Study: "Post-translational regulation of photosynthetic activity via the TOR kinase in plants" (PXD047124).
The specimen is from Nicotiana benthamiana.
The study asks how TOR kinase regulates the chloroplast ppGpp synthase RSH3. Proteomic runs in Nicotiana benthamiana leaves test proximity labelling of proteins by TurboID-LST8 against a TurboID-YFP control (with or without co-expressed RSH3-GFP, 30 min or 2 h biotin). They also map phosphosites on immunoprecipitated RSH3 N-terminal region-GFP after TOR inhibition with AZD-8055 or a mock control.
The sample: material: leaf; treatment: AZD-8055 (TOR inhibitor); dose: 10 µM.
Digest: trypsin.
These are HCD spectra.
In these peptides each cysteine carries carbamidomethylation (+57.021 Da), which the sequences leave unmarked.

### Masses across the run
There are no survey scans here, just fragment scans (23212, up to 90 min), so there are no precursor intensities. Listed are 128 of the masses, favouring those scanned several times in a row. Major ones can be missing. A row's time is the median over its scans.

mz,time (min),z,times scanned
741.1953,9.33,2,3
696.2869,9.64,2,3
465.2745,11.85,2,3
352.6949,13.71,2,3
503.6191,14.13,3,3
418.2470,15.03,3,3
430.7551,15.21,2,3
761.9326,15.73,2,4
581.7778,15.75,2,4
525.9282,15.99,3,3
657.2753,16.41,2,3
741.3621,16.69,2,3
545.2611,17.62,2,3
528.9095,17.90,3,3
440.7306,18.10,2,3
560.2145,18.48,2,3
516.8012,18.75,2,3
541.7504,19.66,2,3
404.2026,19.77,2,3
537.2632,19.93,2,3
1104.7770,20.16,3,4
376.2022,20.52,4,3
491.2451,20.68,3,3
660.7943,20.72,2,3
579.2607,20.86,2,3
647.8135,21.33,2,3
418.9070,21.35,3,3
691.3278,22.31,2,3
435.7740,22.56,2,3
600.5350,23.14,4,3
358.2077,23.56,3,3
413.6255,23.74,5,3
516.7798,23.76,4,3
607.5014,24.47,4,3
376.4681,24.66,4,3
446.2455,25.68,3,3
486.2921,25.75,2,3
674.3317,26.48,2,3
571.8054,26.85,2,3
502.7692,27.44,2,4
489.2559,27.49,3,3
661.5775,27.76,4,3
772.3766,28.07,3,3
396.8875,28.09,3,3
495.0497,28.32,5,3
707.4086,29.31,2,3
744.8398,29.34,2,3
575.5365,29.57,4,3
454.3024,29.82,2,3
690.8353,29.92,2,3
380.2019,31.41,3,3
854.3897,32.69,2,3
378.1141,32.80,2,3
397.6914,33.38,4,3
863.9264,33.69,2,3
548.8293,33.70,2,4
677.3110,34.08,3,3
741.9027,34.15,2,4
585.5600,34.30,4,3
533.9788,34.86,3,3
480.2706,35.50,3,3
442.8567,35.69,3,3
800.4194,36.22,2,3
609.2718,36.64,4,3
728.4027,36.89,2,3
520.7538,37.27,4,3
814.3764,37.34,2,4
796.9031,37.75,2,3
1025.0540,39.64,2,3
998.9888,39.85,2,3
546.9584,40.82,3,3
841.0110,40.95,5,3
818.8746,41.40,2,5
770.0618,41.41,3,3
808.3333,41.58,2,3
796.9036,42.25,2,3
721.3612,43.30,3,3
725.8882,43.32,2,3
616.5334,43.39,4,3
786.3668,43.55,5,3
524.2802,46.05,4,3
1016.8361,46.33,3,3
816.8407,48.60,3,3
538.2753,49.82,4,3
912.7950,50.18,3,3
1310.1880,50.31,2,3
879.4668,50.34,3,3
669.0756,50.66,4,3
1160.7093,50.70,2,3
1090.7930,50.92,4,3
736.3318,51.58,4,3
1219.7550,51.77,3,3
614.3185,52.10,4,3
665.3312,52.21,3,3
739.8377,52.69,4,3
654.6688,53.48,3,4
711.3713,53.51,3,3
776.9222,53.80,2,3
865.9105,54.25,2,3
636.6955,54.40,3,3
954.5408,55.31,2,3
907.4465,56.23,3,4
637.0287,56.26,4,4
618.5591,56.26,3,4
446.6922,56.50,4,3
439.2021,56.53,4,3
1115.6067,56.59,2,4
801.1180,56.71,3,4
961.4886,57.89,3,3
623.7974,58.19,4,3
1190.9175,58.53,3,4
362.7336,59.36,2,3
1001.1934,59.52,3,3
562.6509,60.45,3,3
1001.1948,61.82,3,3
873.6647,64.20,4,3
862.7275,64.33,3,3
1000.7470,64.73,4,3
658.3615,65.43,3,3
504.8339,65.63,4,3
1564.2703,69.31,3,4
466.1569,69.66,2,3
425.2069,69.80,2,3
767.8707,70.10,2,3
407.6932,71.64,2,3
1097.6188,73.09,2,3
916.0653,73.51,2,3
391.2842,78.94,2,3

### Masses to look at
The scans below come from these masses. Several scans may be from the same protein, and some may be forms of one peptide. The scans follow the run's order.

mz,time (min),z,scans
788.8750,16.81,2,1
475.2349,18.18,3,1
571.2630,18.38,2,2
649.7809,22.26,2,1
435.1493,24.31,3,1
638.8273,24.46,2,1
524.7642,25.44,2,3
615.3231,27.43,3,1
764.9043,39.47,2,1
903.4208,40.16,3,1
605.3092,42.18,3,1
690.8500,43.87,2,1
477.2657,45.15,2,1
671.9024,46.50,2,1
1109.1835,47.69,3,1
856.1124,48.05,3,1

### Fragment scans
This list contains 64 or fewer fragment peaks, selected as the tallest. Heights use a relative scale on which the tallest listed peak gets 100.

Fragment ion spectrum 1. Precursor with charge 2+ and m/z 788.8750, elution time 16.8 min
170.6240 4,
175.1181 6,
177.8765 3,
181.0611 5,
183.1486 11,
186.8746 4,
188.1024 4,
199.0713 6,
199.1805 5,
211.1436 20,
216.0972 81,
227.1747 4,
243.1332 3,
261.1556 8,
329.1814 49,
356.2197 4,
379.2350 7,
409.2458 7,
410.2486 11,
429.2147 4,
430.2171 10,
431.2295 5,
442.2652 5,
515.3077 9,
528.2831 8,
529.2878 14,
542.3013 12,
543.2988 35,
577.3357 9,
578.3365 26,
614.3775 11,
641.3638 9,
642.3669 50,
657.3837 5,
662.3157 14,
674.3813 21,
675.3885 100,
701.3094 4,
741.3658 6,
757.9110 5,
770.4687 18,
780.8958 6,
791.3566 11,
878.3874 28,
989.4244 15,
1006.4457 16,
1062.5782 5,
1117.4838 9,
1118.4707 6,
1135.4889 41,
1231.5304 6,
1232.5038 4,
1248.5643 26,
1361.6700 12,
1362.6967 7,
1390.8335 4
Peak identities: a(2) = 188.1024, b(2)-NH3 = 199.0713, internal LL-CO = 199.1805, b(2) = 216.0972, internal LL = 227.1747, internal LE = 243.1332, y(2) = 261.1556, b(3) = 329.1814, internal LLE = 356.2197, b(4) = 442.2652, y(6) = 662.3157, y(7) = 791.3566, y(8) = 878.3874, y(9)-NH3 = 989.4244, y(9) = 1006.4457, y(10)-H2O = 1117.4838, y(10)-NH3 = 1118.4707, y(10) = 1135.4889, y(11)-NH3 = 1231.5304, y(11) = 1248.5643, y(12) = 1361.6700
Interpretation: SQLLEQSEGNTENK
Reliability: 0.99
From: Uncharacterized protein LOC104229068 isoform X1 (LOC104229068, A0A1U7WRL4, Nicotiana sylvestris)

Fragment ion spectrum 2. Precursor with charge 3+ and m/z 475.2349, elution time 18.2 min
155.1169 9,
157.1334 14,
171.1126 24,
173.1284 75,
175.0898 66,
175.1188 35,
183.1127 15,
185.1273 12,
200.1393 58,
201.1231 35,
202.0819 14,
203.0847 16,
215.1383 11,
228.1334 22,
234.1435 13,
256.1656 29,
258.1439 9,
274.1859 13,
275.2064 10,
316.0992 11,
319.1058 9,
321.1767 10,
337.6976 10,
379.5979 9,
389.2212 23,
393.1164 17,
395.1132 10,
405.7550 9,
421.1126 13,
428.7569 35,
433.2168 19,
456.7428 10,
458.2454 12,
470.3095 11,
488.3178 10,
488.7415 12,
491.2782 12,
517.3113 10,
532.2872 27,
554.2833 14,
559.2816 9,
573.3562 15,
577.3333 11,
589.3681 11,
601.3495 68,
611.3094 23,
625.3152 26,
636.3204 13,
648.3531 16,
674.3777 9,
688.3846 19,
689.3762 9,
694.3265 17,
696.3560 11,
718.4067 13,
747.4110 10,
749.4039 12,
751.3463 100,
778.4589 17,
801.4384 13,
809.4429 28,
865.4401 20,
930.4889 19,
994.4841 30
Peak identities: a(2) = 175.0898, b(2) = 203.0847, y(2) = 275.2064, y(8)-H2O^2 = 488.7415, y(9)^2 = 554.2833, y(5) = 589.3681, y(10)^2 = 611.3094, y(6) = 718.4067, y(7)-CH4SO = 801.4384, y(7) = 865.4401, y(8)-CH4SO = 930.4889, y(8) = 994.4841
Interpretation: AMNLEM(ox)ESNLKK
Reliability: 0.99
From: ATP synthase subunit beta, chloroplastic (atpB, Q3C1J5, Nicotiana sylvestris)

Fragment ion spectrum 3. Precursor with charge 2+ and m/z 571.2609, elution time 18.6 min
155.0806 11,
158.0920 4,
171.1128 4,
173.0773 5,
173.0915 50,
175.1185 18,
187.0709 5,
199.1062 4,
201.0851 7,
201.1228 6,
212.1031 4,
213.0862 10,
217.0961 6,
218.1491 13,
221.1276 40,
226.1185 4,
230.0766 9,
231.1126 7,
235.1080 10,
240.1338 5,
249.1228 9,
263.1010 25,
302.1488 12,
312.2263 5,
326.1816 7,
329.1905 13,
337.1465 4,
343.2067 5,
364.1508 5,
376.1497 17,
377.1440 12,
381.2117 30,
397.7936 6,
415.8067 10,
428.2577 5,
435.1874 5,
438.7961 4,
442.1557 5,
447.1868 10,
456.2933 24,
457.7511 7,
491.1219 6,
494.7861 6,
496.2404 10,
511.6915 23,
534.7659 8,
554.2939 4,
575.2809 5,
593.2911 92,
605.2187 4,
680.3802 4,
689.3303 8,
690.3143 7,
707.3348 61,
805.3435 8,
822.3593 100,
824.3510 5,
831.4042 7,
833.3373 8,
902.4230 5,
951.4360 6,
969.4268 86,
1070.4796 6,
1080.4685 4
Peak identities: b(2)-H2O = 155.0806, b(2) = 173.0915, y(2)-NH3 = 201.1228, internal NP = 212.1031, internal PD = 213.0862, y(2) = 218.1491, internal TF-CO = 221.1276, internal DN = 230.0766, internal TF-H2O = 231.1126, internal YA = 235.1080, internal TF = 249.1228, internal FD = 263.1010, b(3)-H2O = 302.1488, internal TFD = 364.1508, internal PDY = 376.1497, internal FDN = 377.1440, y(3) = 381.2117, b(4) = 435.1874, internal DNPD = 442.1557, internal PDYA = 447.1868, y(4) = 496.2404, y(5)-H2O = 575.2809, y(5) = 593.2911, y(6) = 707.3348, y(7) = 822.3593, y(8) = 969.4268, y(9) = 1070.4796
Interpretation: ATFDNPDYAK
Reliability: 0.99
From: Sedoheptulose-1,7-bisphosphatase, chloroplastic (LOC104226404, A0A1U7WHF7, Nicotiana sylvestris)

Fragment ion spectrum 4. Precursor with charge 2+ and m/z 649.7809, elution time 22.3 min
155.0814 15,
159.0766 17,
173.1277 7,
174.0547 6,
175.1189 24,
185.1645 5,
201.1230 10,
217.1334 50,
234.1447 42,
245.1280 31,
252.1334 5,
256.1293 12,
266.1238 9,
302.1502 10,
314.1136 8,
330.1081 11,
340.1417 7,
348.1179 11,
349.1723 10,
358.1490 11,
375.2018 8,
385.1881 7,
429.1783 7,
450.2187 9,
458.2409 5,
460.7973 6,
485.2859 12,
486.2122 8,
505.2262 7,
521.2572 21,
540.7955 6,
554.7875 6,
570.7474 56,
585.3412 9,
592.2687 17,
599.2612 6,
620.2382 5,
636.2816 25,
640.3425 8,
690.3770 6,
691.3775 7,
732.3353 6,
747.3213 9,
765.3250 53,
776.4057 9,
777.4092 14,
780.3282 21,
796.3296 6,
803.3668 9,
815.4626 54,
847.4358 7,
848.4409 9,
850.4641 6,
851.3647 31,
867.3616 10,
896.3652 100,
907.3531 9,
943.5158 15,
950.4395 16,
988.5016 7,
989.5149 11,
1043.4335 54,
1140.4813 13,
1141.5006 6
Peak identities: internal GP = 155.0814, b(2) = 159.0766, internal PF-CO = 217.1334, y(2) = 234.1447, internal PF = 245.1280, b(3) = 256.1293, internal GPF = 302.1502, y(3) = 349.1723, b(4)-H2O = 385.1881, y(4) = 450.2187, y(5) = 521.2572, y(10)^2 = 570.7474, y(11)^2 = 599.2612, internal PFMED = 620.2382, y(6) = 636.2816, y(7)-H2O = 747.3213, y(7) = 765.3250, y(8) = 896.3652, y(9) = 1043.4335, y(10) = 1140.4813
Interpretation: TGPFMEDATDSK
Reliability: 0.99
From: Lipoxygenase homology domain-containing protein 1-like (LOC104216230, A0A1U7VDW1, Nicotiana sylvestris)

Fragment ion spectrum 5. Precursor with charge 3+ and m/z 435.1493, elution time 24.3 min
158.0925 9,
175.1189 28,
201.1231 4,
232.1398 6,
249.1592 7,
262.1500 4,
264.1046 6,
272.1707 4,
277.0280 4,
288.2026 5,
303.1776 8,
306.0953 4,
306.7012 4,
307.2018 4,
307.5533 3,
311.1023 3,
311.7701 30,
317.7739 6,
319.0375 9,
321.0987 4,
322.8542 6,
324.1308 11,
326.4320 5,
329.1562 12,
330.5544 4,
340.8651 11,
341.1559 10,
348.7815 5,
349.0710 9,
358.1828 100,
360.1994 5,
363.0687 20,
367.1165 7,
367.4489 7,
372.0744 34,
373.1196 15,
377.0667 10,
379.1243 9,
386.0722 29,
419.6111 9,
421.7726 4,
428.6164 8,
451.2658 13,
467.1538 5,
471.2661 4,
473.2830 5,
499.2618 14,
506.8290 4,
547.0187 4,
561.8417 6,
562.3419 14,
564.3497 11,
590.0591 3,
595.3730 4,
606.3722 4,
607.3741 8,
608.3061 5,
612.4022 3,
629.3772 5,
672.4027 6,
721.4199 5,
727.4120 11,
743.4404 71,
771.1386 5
Peak identities: none made
Interpretation: unknown

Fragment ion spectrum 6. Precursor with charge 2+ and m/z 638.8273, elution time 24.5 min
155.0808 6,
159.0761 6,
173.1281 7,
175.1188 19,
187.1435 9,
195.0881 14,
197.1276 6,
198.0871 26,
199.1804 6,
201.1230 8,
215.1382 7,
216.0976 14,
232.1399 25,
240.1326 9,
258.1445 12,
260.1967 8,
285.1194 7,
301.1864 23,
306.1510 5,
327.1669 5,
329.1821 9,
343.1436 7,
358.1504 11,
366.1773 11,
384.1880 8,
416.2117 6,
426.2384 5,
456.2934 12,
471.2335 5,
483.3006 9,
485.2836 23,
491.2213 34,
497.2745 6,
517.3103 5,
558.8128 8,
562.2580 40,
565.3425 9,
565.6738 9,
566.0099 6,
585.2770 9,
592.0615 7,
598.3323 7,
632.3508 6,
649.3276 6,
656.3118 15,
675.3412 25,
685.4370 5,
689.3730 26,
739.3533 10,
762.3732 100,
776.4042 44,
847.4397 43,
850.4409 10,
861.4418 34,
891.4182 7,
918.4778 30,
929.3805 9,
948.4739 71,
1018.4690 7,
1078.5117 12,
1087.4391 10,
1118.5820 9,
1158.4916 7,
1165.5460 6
Peak identities: b(2) = 159.0761, internal LS-CO = 173.1281, y(1) = 175.1188, b(3)-H2O = 198.0871, internal LS = 201.1230, b(3) = 216.0976, y(2) = 232.1399, internal SGL-H2O = 240.1326, internal SGL = 258.1445, a(4) = 301.1864, b(4) = 329.1821, b(5) = 416.2117, y(5) = 491.2213, b(6)-H2O = 497.2745, y(6) = 562.2580, y(7) = 675.3412, y(8) = 762.3732, y(9) = 861.4418, y(10) = 948.4739, y(12) = 1118.5820
Interpretation: ASGLSVSLAGSDGR
Reliability: 0.99
From: AT-hook motif nuclear-localized protein (LOC104232053, A0A1U7X1A4, Nicotiana sylvestris)

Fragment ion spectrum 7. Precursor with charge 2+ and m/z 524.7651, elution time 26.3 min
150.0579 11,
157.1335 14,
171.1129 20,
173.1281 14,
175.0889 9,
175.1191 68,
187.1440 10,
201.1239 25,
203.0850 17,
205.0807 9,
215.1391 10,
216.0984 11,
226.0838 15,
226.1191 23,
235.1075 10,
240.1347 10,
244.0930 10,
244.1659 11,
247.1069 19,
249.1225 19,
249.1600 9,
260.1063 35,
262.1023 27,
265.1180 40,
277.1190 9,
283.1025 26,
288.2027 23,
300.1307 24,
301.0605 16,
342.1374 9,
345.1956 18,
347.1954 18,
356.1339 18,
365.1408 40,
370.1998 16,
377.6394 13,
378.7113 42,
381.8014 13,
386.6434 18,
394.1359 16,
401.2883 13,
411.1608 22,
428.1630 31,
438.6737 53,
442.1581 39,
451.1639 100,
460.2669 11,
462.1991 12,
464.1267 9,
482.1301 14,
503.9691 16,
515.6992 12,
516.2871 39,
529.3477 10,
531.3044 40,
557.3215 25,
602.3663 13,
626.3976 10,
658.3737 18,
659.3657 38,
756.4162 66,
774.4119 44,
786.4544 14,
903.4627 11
Peak identities: none made
Interpretation: none found

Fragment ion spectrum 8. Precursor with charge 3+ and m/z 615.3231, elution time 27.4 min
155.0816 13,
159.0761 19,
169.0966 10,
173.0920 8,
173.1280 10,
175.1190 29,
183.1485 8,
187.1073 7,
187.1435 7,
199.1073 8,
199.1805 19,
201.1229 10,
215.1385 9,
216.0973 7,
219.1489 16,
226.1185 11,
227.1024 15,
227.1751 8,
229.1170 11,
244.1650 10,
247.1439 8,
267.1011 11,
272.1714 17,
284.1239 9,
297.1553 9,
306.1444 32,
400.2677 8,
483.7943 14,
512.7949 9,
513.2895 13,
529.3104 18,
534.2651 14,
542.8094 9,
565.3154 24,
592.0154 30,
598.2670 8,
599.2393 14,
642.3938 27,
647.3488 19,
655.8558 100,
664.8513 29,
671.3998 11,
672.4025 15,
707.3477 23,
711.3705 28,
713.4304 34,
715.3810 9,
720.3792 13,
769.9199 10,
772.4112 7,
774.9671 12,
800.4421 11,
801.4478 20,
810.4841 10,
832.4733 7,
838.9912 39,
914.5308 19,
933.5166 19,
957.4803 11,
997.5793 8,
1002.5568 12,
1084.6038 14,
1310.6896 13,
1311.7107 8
Peak identities: b(2) = 159.0761, y(2) = 244.1650, b(3) = 306.1444, y(3) = 400.2677, y(4) = 529.3104, y(10)^2 = 542.8094, y(5) = 642.3938, y(12)-NH3^2 = 647.3488, y(12)^2 = 655.8558, y(13)-H2O^2 = 711.3705, y(6) = 713.4304, y(13)^2 = 720.3792, y(14)^2 = 769.9199, y(9) = 997.5793, y(10) = 1084.6038
Interpretation: TGFVEPESGNLAIERPK
Reliability: 0.99
From: a variant or close relative of Uncharacterized protein LOC104229068 isoform X1 (LOC104229068, A0A1U7WRL4, Nicotiana sylvestris)

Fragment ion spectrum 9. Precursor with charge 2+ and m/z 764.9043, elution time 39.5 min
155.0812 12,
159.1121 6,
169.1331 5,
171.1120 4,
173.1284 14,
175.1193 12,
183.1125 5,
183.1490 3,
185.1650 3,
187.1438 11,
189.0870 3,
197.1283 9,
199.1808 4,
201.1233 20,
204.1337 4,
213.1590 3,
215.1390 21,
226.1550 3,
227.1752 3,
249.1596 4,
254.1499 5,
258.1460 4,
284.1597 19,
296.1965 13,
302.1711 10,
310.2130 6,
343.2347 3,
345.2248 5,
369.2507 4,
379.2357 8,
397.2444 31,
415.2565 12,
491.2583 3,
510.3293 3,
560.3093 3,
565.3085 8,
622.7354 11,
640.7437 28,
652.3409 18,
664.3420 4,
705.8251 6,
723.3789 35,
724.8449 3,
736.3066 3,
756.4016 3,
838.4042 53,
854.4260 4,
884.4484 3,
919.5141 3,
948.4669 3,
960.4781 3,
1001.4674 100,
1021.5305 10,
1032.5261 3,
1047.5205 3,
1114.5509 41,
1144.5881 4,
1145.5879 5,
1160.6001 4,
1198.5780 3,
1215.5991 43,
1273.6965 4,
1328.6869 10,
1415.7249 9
Peak identities: internal GI = 171.1120, a(2) = 173.1284, y(1) = 175.1193, b(2)-H2O = 183.1125, internal LT-CO = 187.1438, internal LT-H2O = 197.1283, b(2) = 201.1233, internal LT = 215.1390, internal SLT-H2O = 284.1597, b(3)-H2O = 296.1965, internal SLT = 302.1711, y(3) = 345.2248, b(4)-H2O = 397.2444, b(4) = 415.2565, y(4)-NH3 = 491.2583, b(5)-H2O = 510.3293, y(5) = 565.3085, y(6) = 652.3409, y(7) = 723.3789, y(8) = 838.4042, y(9) = 1001.4674, b(10) = 1021.5305, y(10) = 1114.5509, y(11)-NH3 = 1198.5780, y(11) = 1215.5991, y(12) = 1328.6869, y(13) = 1415.7249
Interpretation: ISLTLYDASGYGIR
Reliability: 0.99
From: Lipoxygenase homology domain-containing protein 1-like (LOC104216230, A0A1U7VDW1, Nicotiana sylvestris)

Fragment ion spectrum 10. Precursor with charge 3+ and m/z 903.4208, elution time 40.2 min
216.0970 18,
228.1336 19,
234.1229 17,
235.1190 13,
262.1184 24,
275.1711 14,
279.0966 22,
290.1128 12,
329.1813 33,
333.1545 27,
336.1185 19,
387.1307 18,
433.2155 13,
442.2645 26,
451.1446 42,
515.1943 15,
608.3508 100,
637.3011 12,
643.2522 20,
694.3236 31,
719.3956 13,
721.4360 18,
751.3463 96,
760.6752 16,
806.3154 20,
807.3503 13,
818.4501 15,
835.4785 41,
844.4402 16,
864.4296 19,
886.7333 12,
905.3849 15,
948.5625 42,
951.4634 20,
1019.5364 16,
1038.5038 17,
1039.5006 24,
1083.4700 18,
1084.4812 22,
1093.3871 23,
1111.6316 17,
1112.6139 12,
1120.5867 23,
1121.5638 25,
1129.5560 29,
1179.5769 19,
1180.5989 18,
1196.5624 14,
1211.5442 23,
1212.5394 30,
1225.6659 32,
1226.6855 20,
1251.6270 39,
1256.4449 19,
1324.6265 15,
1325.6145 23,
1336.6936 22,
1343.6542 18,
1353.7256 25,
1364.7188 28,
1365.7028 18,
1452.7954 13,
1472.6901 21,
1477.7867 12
Peak identities: y(2) = 275.1711, b(3) = 336.1185, internal PCE = 387.1307, b(4) = 451.1446, internal PCEQ = 515.1943, y(5) = 608.3508, internal PCEQQ = 643.2522, y(6) = 721.4360, internal PCEQQY = 806.3154, y(7)-NH3 = 818.4501, y(7) = 835.4785, y(8) = 948.5625, b(9) = 1093.3871, y(9) = 1111.6316, y(18)^2 = 1129.5560, y(10) = 1225.6659, b(10) = 1256.4449, y(11)-NH3 = 1336.6936, y(11) = 1353.7256, y(12) = 1452.7954
Interpretation: N(deam)GYDPCEQQYVQNYLNLPHVQK
Reliability: 0.95
From: Carboxypeptidase (LOC104241377, A0A1U7XUK4, Nicotiana sylvestris)

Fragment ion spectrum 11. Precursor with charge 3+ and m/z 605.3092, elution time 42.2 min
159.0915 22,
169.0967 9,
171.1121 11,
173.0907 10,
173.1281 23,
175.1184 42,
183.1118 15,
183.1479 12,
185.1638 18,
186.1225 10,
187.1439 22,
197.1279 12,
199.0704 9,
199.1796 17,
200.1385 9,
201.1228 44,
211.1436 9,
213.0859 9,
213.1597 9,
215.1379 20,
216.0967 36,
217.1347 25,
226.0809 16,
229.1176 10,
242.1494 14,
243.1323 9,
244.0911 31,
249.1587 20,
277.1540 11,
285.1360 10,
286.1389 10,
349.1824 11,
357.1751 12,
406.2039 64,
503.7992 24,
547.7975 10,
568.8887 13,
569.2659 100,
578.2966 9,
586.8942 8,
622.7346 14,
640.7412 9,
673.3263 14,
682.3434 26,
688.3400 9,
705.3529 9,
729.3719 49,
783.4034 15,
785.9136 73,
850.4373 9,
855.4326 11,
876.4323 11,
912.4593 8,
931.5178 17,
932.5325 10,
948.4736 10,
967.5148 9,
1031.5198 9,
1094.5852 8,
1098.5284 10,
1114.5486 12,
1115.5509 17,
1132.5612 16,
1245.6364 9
Peak identities: y(1) = 175.1184, internal TL-CO = 187.1439, internal TL-H2O = 197.1279, internal TL = 215.1379, a(2) = 216.0967, b(2)-H2O = 226.0809, internal EI = 243.1323, b(2) = 244.0911, internal LY-CO = 249.1587, internal LY = 277.1540, y(5)^2 = 285.1360, y(3) = 349.1824, b(3) = 357.1751, y(4) = 406.2039, y(5) = 569.2659, y(6) = 682.3434, y(12)^2 = 729.3719, y(7) = 783.4034, y(13)^2 = 785.9136, y(14)^2 = 850.4373, b(8) = 1031.5198, b(9)-H2O = 1114.5486, b(9)-NH3 = 1115.5509, b(9) = 1132.5612, b(10) = 1245.6364
Interpretation: NEIIRFEETLYGSSR
Reliability: 0.99
From: Sedoheptulose-1,7-bisphosphatase, chloroplastic (LOC104226404, A0A1U7WHF7, Nicotiana sylvestris)

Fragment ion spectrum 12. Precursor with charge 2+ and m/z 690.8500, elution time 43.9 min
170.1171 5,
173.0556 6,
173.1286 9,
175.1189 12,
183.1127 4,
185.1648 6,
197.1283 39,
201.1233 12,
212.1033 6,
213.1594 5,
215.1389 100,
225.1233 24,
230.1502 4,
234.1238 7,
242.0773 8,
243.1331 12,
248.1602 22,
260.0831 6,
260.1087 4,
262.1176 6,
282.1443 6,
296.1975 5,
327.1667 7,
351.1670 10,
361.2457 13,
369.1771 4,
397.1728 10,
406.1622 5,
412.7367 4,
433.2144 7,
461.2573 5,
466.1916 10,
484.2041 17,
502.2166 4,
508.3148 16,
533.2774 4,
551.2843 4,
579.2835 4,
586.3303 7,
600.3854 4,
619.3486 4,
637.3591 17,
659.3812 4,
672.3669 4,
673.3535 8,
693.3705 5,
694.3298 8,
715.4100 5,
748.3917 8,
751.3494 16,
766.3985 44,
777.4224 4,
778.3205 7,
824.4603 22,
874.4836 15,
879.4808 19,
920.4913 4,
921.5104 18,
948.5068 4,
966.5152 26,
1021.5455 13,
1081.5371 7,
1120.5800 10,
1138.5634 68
Peak identities: internal GD = 173.0556, internal SL-CO = 173.1286, internal SL-H2O = 183.1127, internal SL = 201.1233, a(2) = 215.1389, b(2)-H2O = 225.1233, y(2)-H2O = 230.1502, b(2) = 243.1331, y(2) = 248.1602, b(3)-H2O = 282.1443, y(3) = 361.2457, b(4)-H2O = 397.1728, internal EEF = 406.1622, b(5)-H2O = 484.2041, b(5) = 502.2166, y(4) = 508.3148, y(5)-H2O = 619.3486, y(5) = 637.3591, y(6)-H2O = 748.3917, y(6) = 766.3985, y(7) = 879.4808, y(8)-H2O = 948.5068, y(8) = 966.5152, y(9) = 1081.5371, y(10) = 1138.5634
Interpretation: EIGDSLEEFLTK
Reliability: 0.99
From: Sedoheptulose-1,7-bisphosphatase, chloroplastic (LOC104226404, A0A1U7WHF7, Nicotiana sylvestris)

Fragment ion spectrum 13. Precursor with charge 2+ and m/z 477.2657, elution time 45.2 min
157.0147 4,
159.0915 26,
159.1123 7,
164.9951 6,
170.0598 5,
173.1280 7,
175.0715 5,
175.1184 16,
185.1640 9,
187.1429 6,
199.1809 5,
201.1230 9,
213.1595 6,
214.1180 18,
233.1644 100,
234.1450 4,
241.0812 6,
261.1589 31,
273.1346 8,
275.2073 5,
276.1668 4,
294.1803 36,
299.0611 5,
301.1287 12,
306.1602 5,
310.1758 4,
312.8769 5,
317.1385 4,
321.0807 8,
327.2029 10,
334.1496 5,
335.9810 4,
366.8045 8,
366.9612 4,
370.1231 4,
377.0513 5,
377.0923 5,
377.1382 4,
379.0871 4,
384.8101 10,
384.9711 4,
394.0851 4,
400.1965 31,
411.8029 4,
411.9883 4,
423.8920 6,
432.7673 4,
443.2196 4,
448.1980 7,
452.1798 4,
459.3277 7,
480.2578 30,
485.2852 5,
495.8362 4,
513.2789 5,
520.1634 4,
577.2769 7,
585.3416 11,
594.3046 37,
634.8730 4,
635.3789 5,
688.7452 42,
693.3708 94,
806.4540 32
Peak identities: immonium W = 159.0915, internal LV-CO = 185.1640, internal LV = 213.1595, internal VN = 214.1180, a(2) = 233.1644, b(2) = 261.1589, internal NW-CO = 273.1346, y(2) = 294.1803, internal NW = 301.1287, internal LVN = 327.2029, internal VNW = 400.1965, internal NWF = 448.1980, y(3) = 480.2578, internal LVNW = 513.2789, y(4)-NH3 = 577.2769, y(4) = 594.3046, y(5) = 693.3708, y(6) = 806.4540
Interpretation: FLVNWFK
Reliability: 0.98
From: Carboxypeptidase (LOC104241377, A0A1U7XUK4, Nicotiana sylvestris)

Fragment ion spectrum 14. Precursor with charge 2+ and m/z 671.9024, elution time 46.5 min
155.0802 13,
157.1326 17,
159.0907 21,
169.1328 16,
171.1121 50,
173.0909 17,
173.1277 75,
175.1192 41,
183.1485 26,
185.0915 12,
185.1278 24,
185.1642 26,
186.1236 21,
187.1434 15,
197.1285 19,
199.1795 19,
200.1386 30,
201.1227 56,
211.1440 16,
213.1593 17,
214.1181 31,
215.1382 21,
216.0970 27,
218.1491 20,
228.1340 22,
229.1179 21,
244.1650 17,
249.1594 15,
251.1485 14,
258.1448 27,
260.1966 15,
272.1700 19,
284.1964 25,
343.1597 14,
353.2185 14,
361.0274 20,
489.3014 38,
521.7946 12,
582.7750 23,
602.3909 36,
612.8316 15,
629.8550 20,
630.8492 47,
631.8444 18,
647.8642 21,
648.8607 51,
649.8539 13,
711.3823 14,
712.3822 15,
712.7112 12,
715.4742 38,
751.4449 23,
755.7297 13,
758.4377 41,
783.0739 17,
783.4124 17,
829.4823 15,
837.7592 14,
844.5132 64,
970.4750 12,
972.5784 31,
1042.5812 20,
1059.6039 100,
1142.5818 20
Peak identities: b(2) = 171.1121, y(2)-H2O = 200.1386, y(2)-NH3 = 201.1227, y(2) = 218.1491, internal GIS = 258.1448, b(3) = 284.1964, b(4)-H2O = 353.2185, y(5) = 489.3014, y(10)-NH3^2 = 521.7946, y(6) = 602.3909, y(7) = 715.4742, y(8) = 844.5132, y(9) = 972.5784, y(10)-NH3 = 1042.5812, y(10) = 1059.6039
Interpretation: LGISQEIISALAK
Reliability: 0.99
From: DEAD-box ATP-dependent RNA helicase 53-like (LOC104221626, A0A1U7W9U7, Nicotiana sylvestris)

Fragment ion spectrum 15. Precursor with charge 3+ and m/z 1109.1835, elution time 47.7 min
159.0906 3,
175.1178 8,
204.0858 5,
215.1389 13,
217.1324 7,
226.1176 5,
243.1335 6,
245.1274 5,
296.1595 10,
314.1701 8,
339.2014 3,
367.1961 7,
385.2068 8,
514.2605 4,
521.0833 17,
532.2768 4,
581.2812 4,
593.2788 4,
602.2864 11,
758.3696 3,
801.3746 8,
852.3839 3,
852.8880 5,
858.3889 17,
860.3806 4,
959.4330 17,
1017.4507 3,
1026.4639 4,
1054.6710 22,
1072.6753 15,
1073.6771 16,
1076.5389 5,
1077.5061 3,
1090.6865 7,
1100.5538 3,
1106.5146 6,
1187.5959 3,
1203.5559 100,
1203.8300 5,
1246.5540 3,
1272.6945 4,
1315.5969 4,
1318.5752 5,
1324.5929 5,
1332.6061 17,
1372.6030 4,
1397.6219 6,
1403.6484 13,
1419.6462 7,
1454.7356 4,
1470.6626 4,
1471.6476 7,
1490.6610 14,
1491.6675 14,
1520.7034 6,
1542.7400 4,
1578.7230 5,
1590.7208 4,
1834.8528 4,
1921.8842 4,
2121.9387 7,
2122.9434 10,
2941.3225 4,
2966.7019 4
Peak identities: y(1) = 175.1178, a(2) = 215.1389, internal PF-CO = 217.1324, b(2) = 243.1335, internal PF = 245.1274, b(3)-H2O = 296.1595, b(3) = 314.1701, b(4)-H2O = 367.1961, b(4) = 385.2068, b(5)-H2O = 514.2605, b(5) = 532.2768, y(4) = 581.2812, y(10)-H2O^2 = 593.2788, y(10)^2 = 602.2864, y(6) = 801.3746, b(17)-H2O^2 = 852.3839, b(17)-NH3^2 = 852.8880, y(7) = 858.3889, y(8) = 959.4330, y(9) = 1106.5146, y(10) = 1203.5559, y(11)-NH3 = 1315.5969, y(11) = 1332.6061, b(27)^2 = 1372.6030, y(12) = 1403.6484, b(13) = 1419.6462, y(27)^2 = 1470.6626, y(13) = 1490.6610, y(13) isotope = 1491.6675, b(14) = 1520.7034, b(18) = 1834.8528, b(19) = 1921.8842, b(21) = 2121.9387, b(21) isotope = 2122.9434
Interpretation: EIAAFFGQTSHETTGGSLSAEPFTGGYCFVR with an M+1 precursor
Reliability: 0.99
From: Acidic endochitinase Q (P17514, Nicotiana tabacum)

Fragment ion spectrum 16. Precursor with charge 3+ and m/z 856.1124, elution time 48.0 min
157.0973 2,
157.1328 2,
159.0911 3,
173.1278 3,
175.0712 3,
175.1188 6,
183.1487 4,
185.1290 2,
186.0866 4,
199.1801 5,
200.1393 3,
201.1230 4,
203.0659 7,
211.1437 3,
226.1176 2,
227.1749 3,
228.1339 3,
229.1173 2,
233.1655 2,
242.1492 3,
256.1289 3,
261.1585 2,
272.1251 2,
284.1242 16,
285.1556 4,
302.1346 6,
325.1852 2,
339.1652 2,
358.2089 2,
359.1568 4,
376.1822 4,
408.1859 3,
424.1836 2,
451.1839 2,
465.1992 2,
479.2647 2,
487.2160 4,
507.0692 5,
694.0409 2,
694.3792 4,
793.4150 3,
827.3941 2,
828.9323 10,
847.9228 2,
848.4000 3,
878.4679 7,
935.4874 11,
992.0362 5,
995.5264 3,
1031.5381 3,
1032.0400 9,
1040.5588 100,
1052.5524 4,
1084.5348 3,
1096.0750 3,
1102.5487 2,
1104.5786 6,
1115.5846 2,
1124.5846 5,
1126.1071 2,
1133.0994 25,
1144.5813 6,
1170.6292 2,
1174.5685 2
Peak identities: internal VG = 157.0973, a(2) = 175.0712, y(1) = 175.1188, internal PI-CO = 183.1487, internal GQ = 186.0866, internal LL-CO = 199.1801, internal IN-CO = 200.1393, internal EV-CO = 201.1230, b(2) = 203.0659, internal PI = 211.1437, internal QP = 226.1176, internal LL = 227.1749, internal IN = 228.1339, internal EV = 229.1173, internal QL = 242.1492, b(3)-H2O = 284.1242, internal VGQ = 285.1556, b(3) = 302.1346, internal PIN = 325.1852, b(4) = 359.1568, b(5) = 487.2160, y(13)^2 = 793.4150, y(14)^2 = 828.9323, y(15)^2 = 878.4679, y(16)^2 = 935.4874, y(17)^2 = 992.0362, y(18)-NH3^2 = 1032.0400, y(18)^2 = 1040.5588, y(19)-NH3^2 = 1096.0750, y(19)^2 = 1104.5786, y(20)-NH3^2 = 1124.5846, y(20)^2 = 1133.0994
Interpretation: DSVGQPINVACEVQQLLGNNRVR
Reliability: 0.90
From: ATP synthase subunit beta, chloroplastic (atpB, Q3C1J5, Nicotiana sylvestris)

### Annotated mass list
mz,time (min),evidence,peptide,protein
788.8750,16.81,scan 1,SQLLEQSEGNTENK,Uncharacterized protein LOC104229068 isoform X1 (A0A1U7WRL4)
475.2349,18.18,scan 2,AMNLEM(ox)ESNLKK,atpB
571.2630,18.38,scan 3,ATFDNPDYAK,"Sedoheptulose-1,7-bisphosphatase, chloroplastic (A0A1U7WHF7)"
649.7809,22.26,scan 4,TGPFMEDATDSK,Lipoxygenase homology domain-containing protein 1-like (A0A1U7VDW1)
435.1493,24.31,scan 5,unknown,-
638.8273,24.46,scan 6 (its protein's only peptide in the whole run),ASGLSVSLAGSDGR,AT-hook motif nuclear-localized protein (A0A1U7X1A4) (rests on one peptide)
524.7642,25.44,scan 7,unknown,-
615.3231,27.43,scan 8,TGFVEPESGNLAIERPK,a variant or close relative of Uncharacterized protein LOC104229068 isoform X1 (A0A1U7WRL4)
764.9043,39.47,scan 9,ISLTLYDASGYGIR,Lipoxygenase homology domain-containing protein 1-like (A0A1U7VDW1)
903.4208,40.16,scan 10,N(deam)GYDPCEQQYVQNYLNLPHVQK,Carboxypeptidase (A0A1U7XUK4)
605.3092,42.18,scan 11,NEIIRFEETLYGSSR,"Sedoheptulose-1,7-bisphosphatase, chloroplastic (A0A1U7WHF7)"
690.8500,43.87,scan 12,EIGDSLEEFLTK,"Sedoheptulose-1,7-bisphosphatase, chloroplastic (A0A1U7WHF7)"
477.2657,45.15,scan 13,FLVNWFK,Carboxypeptidase (A0A1U7XUK4)
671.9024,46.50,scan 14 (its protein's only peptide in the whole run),LGISQEIISALAK,DEAD-box ATP-dependent RNA helicase 53-like (A0A1U7W9U7) (rests on one peptide)
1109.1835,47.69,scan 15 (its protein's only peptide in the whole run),EIAAFFGQTSHETTGGSLSAEPFTGGYCFVR with an M+1 precursor,Acidic endochitinase Q (P17514) (rests on one peptide)
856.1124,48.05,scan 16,DSVGQPINVACEVQQLLGNNRVR,atpB

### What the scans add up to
- Scans 1 and 8: 2 peptides of Uncharacterized protein LOC104229068 isoform X1 (LOC104229068, A0A1U7WRL4, Nicotiana sylvestris) or of its close relatives.
- Scans 2 and 16: 2 peptides of ATP synthase subunit beta, chloroplastic (atpB, Q3C1J5, Nicotiana sylvestris). These scans cover residues 53-75 and 487-498 of its 498 residues.
- Scans 3, 11 and 12: 3 peptides of Sedoheptulose-1,7-bisphosphatase, chloroplastic (LOC104226404, A0A1U7WHF7, Nicotiana sylvestris). These scans cover residues 74-85, 267-276 and 368-382 of its 393 residues.
- Scans 4 and 9: 2 peptides of Lipoxygenase homology domain-containing protein 1-like (LOC104216230, A0A1U7VDW1, Nicotiana sylvestris). These scans cover residues 41-66 of its 177 residues.
- Scans 10 and 13: 2 peptides of Carboxypeptidase (LOC104241377, A0A1U7XUK4, Nicotiana sylvestris). These scans cover residues 212-218 and 349-370 of its 495 residues.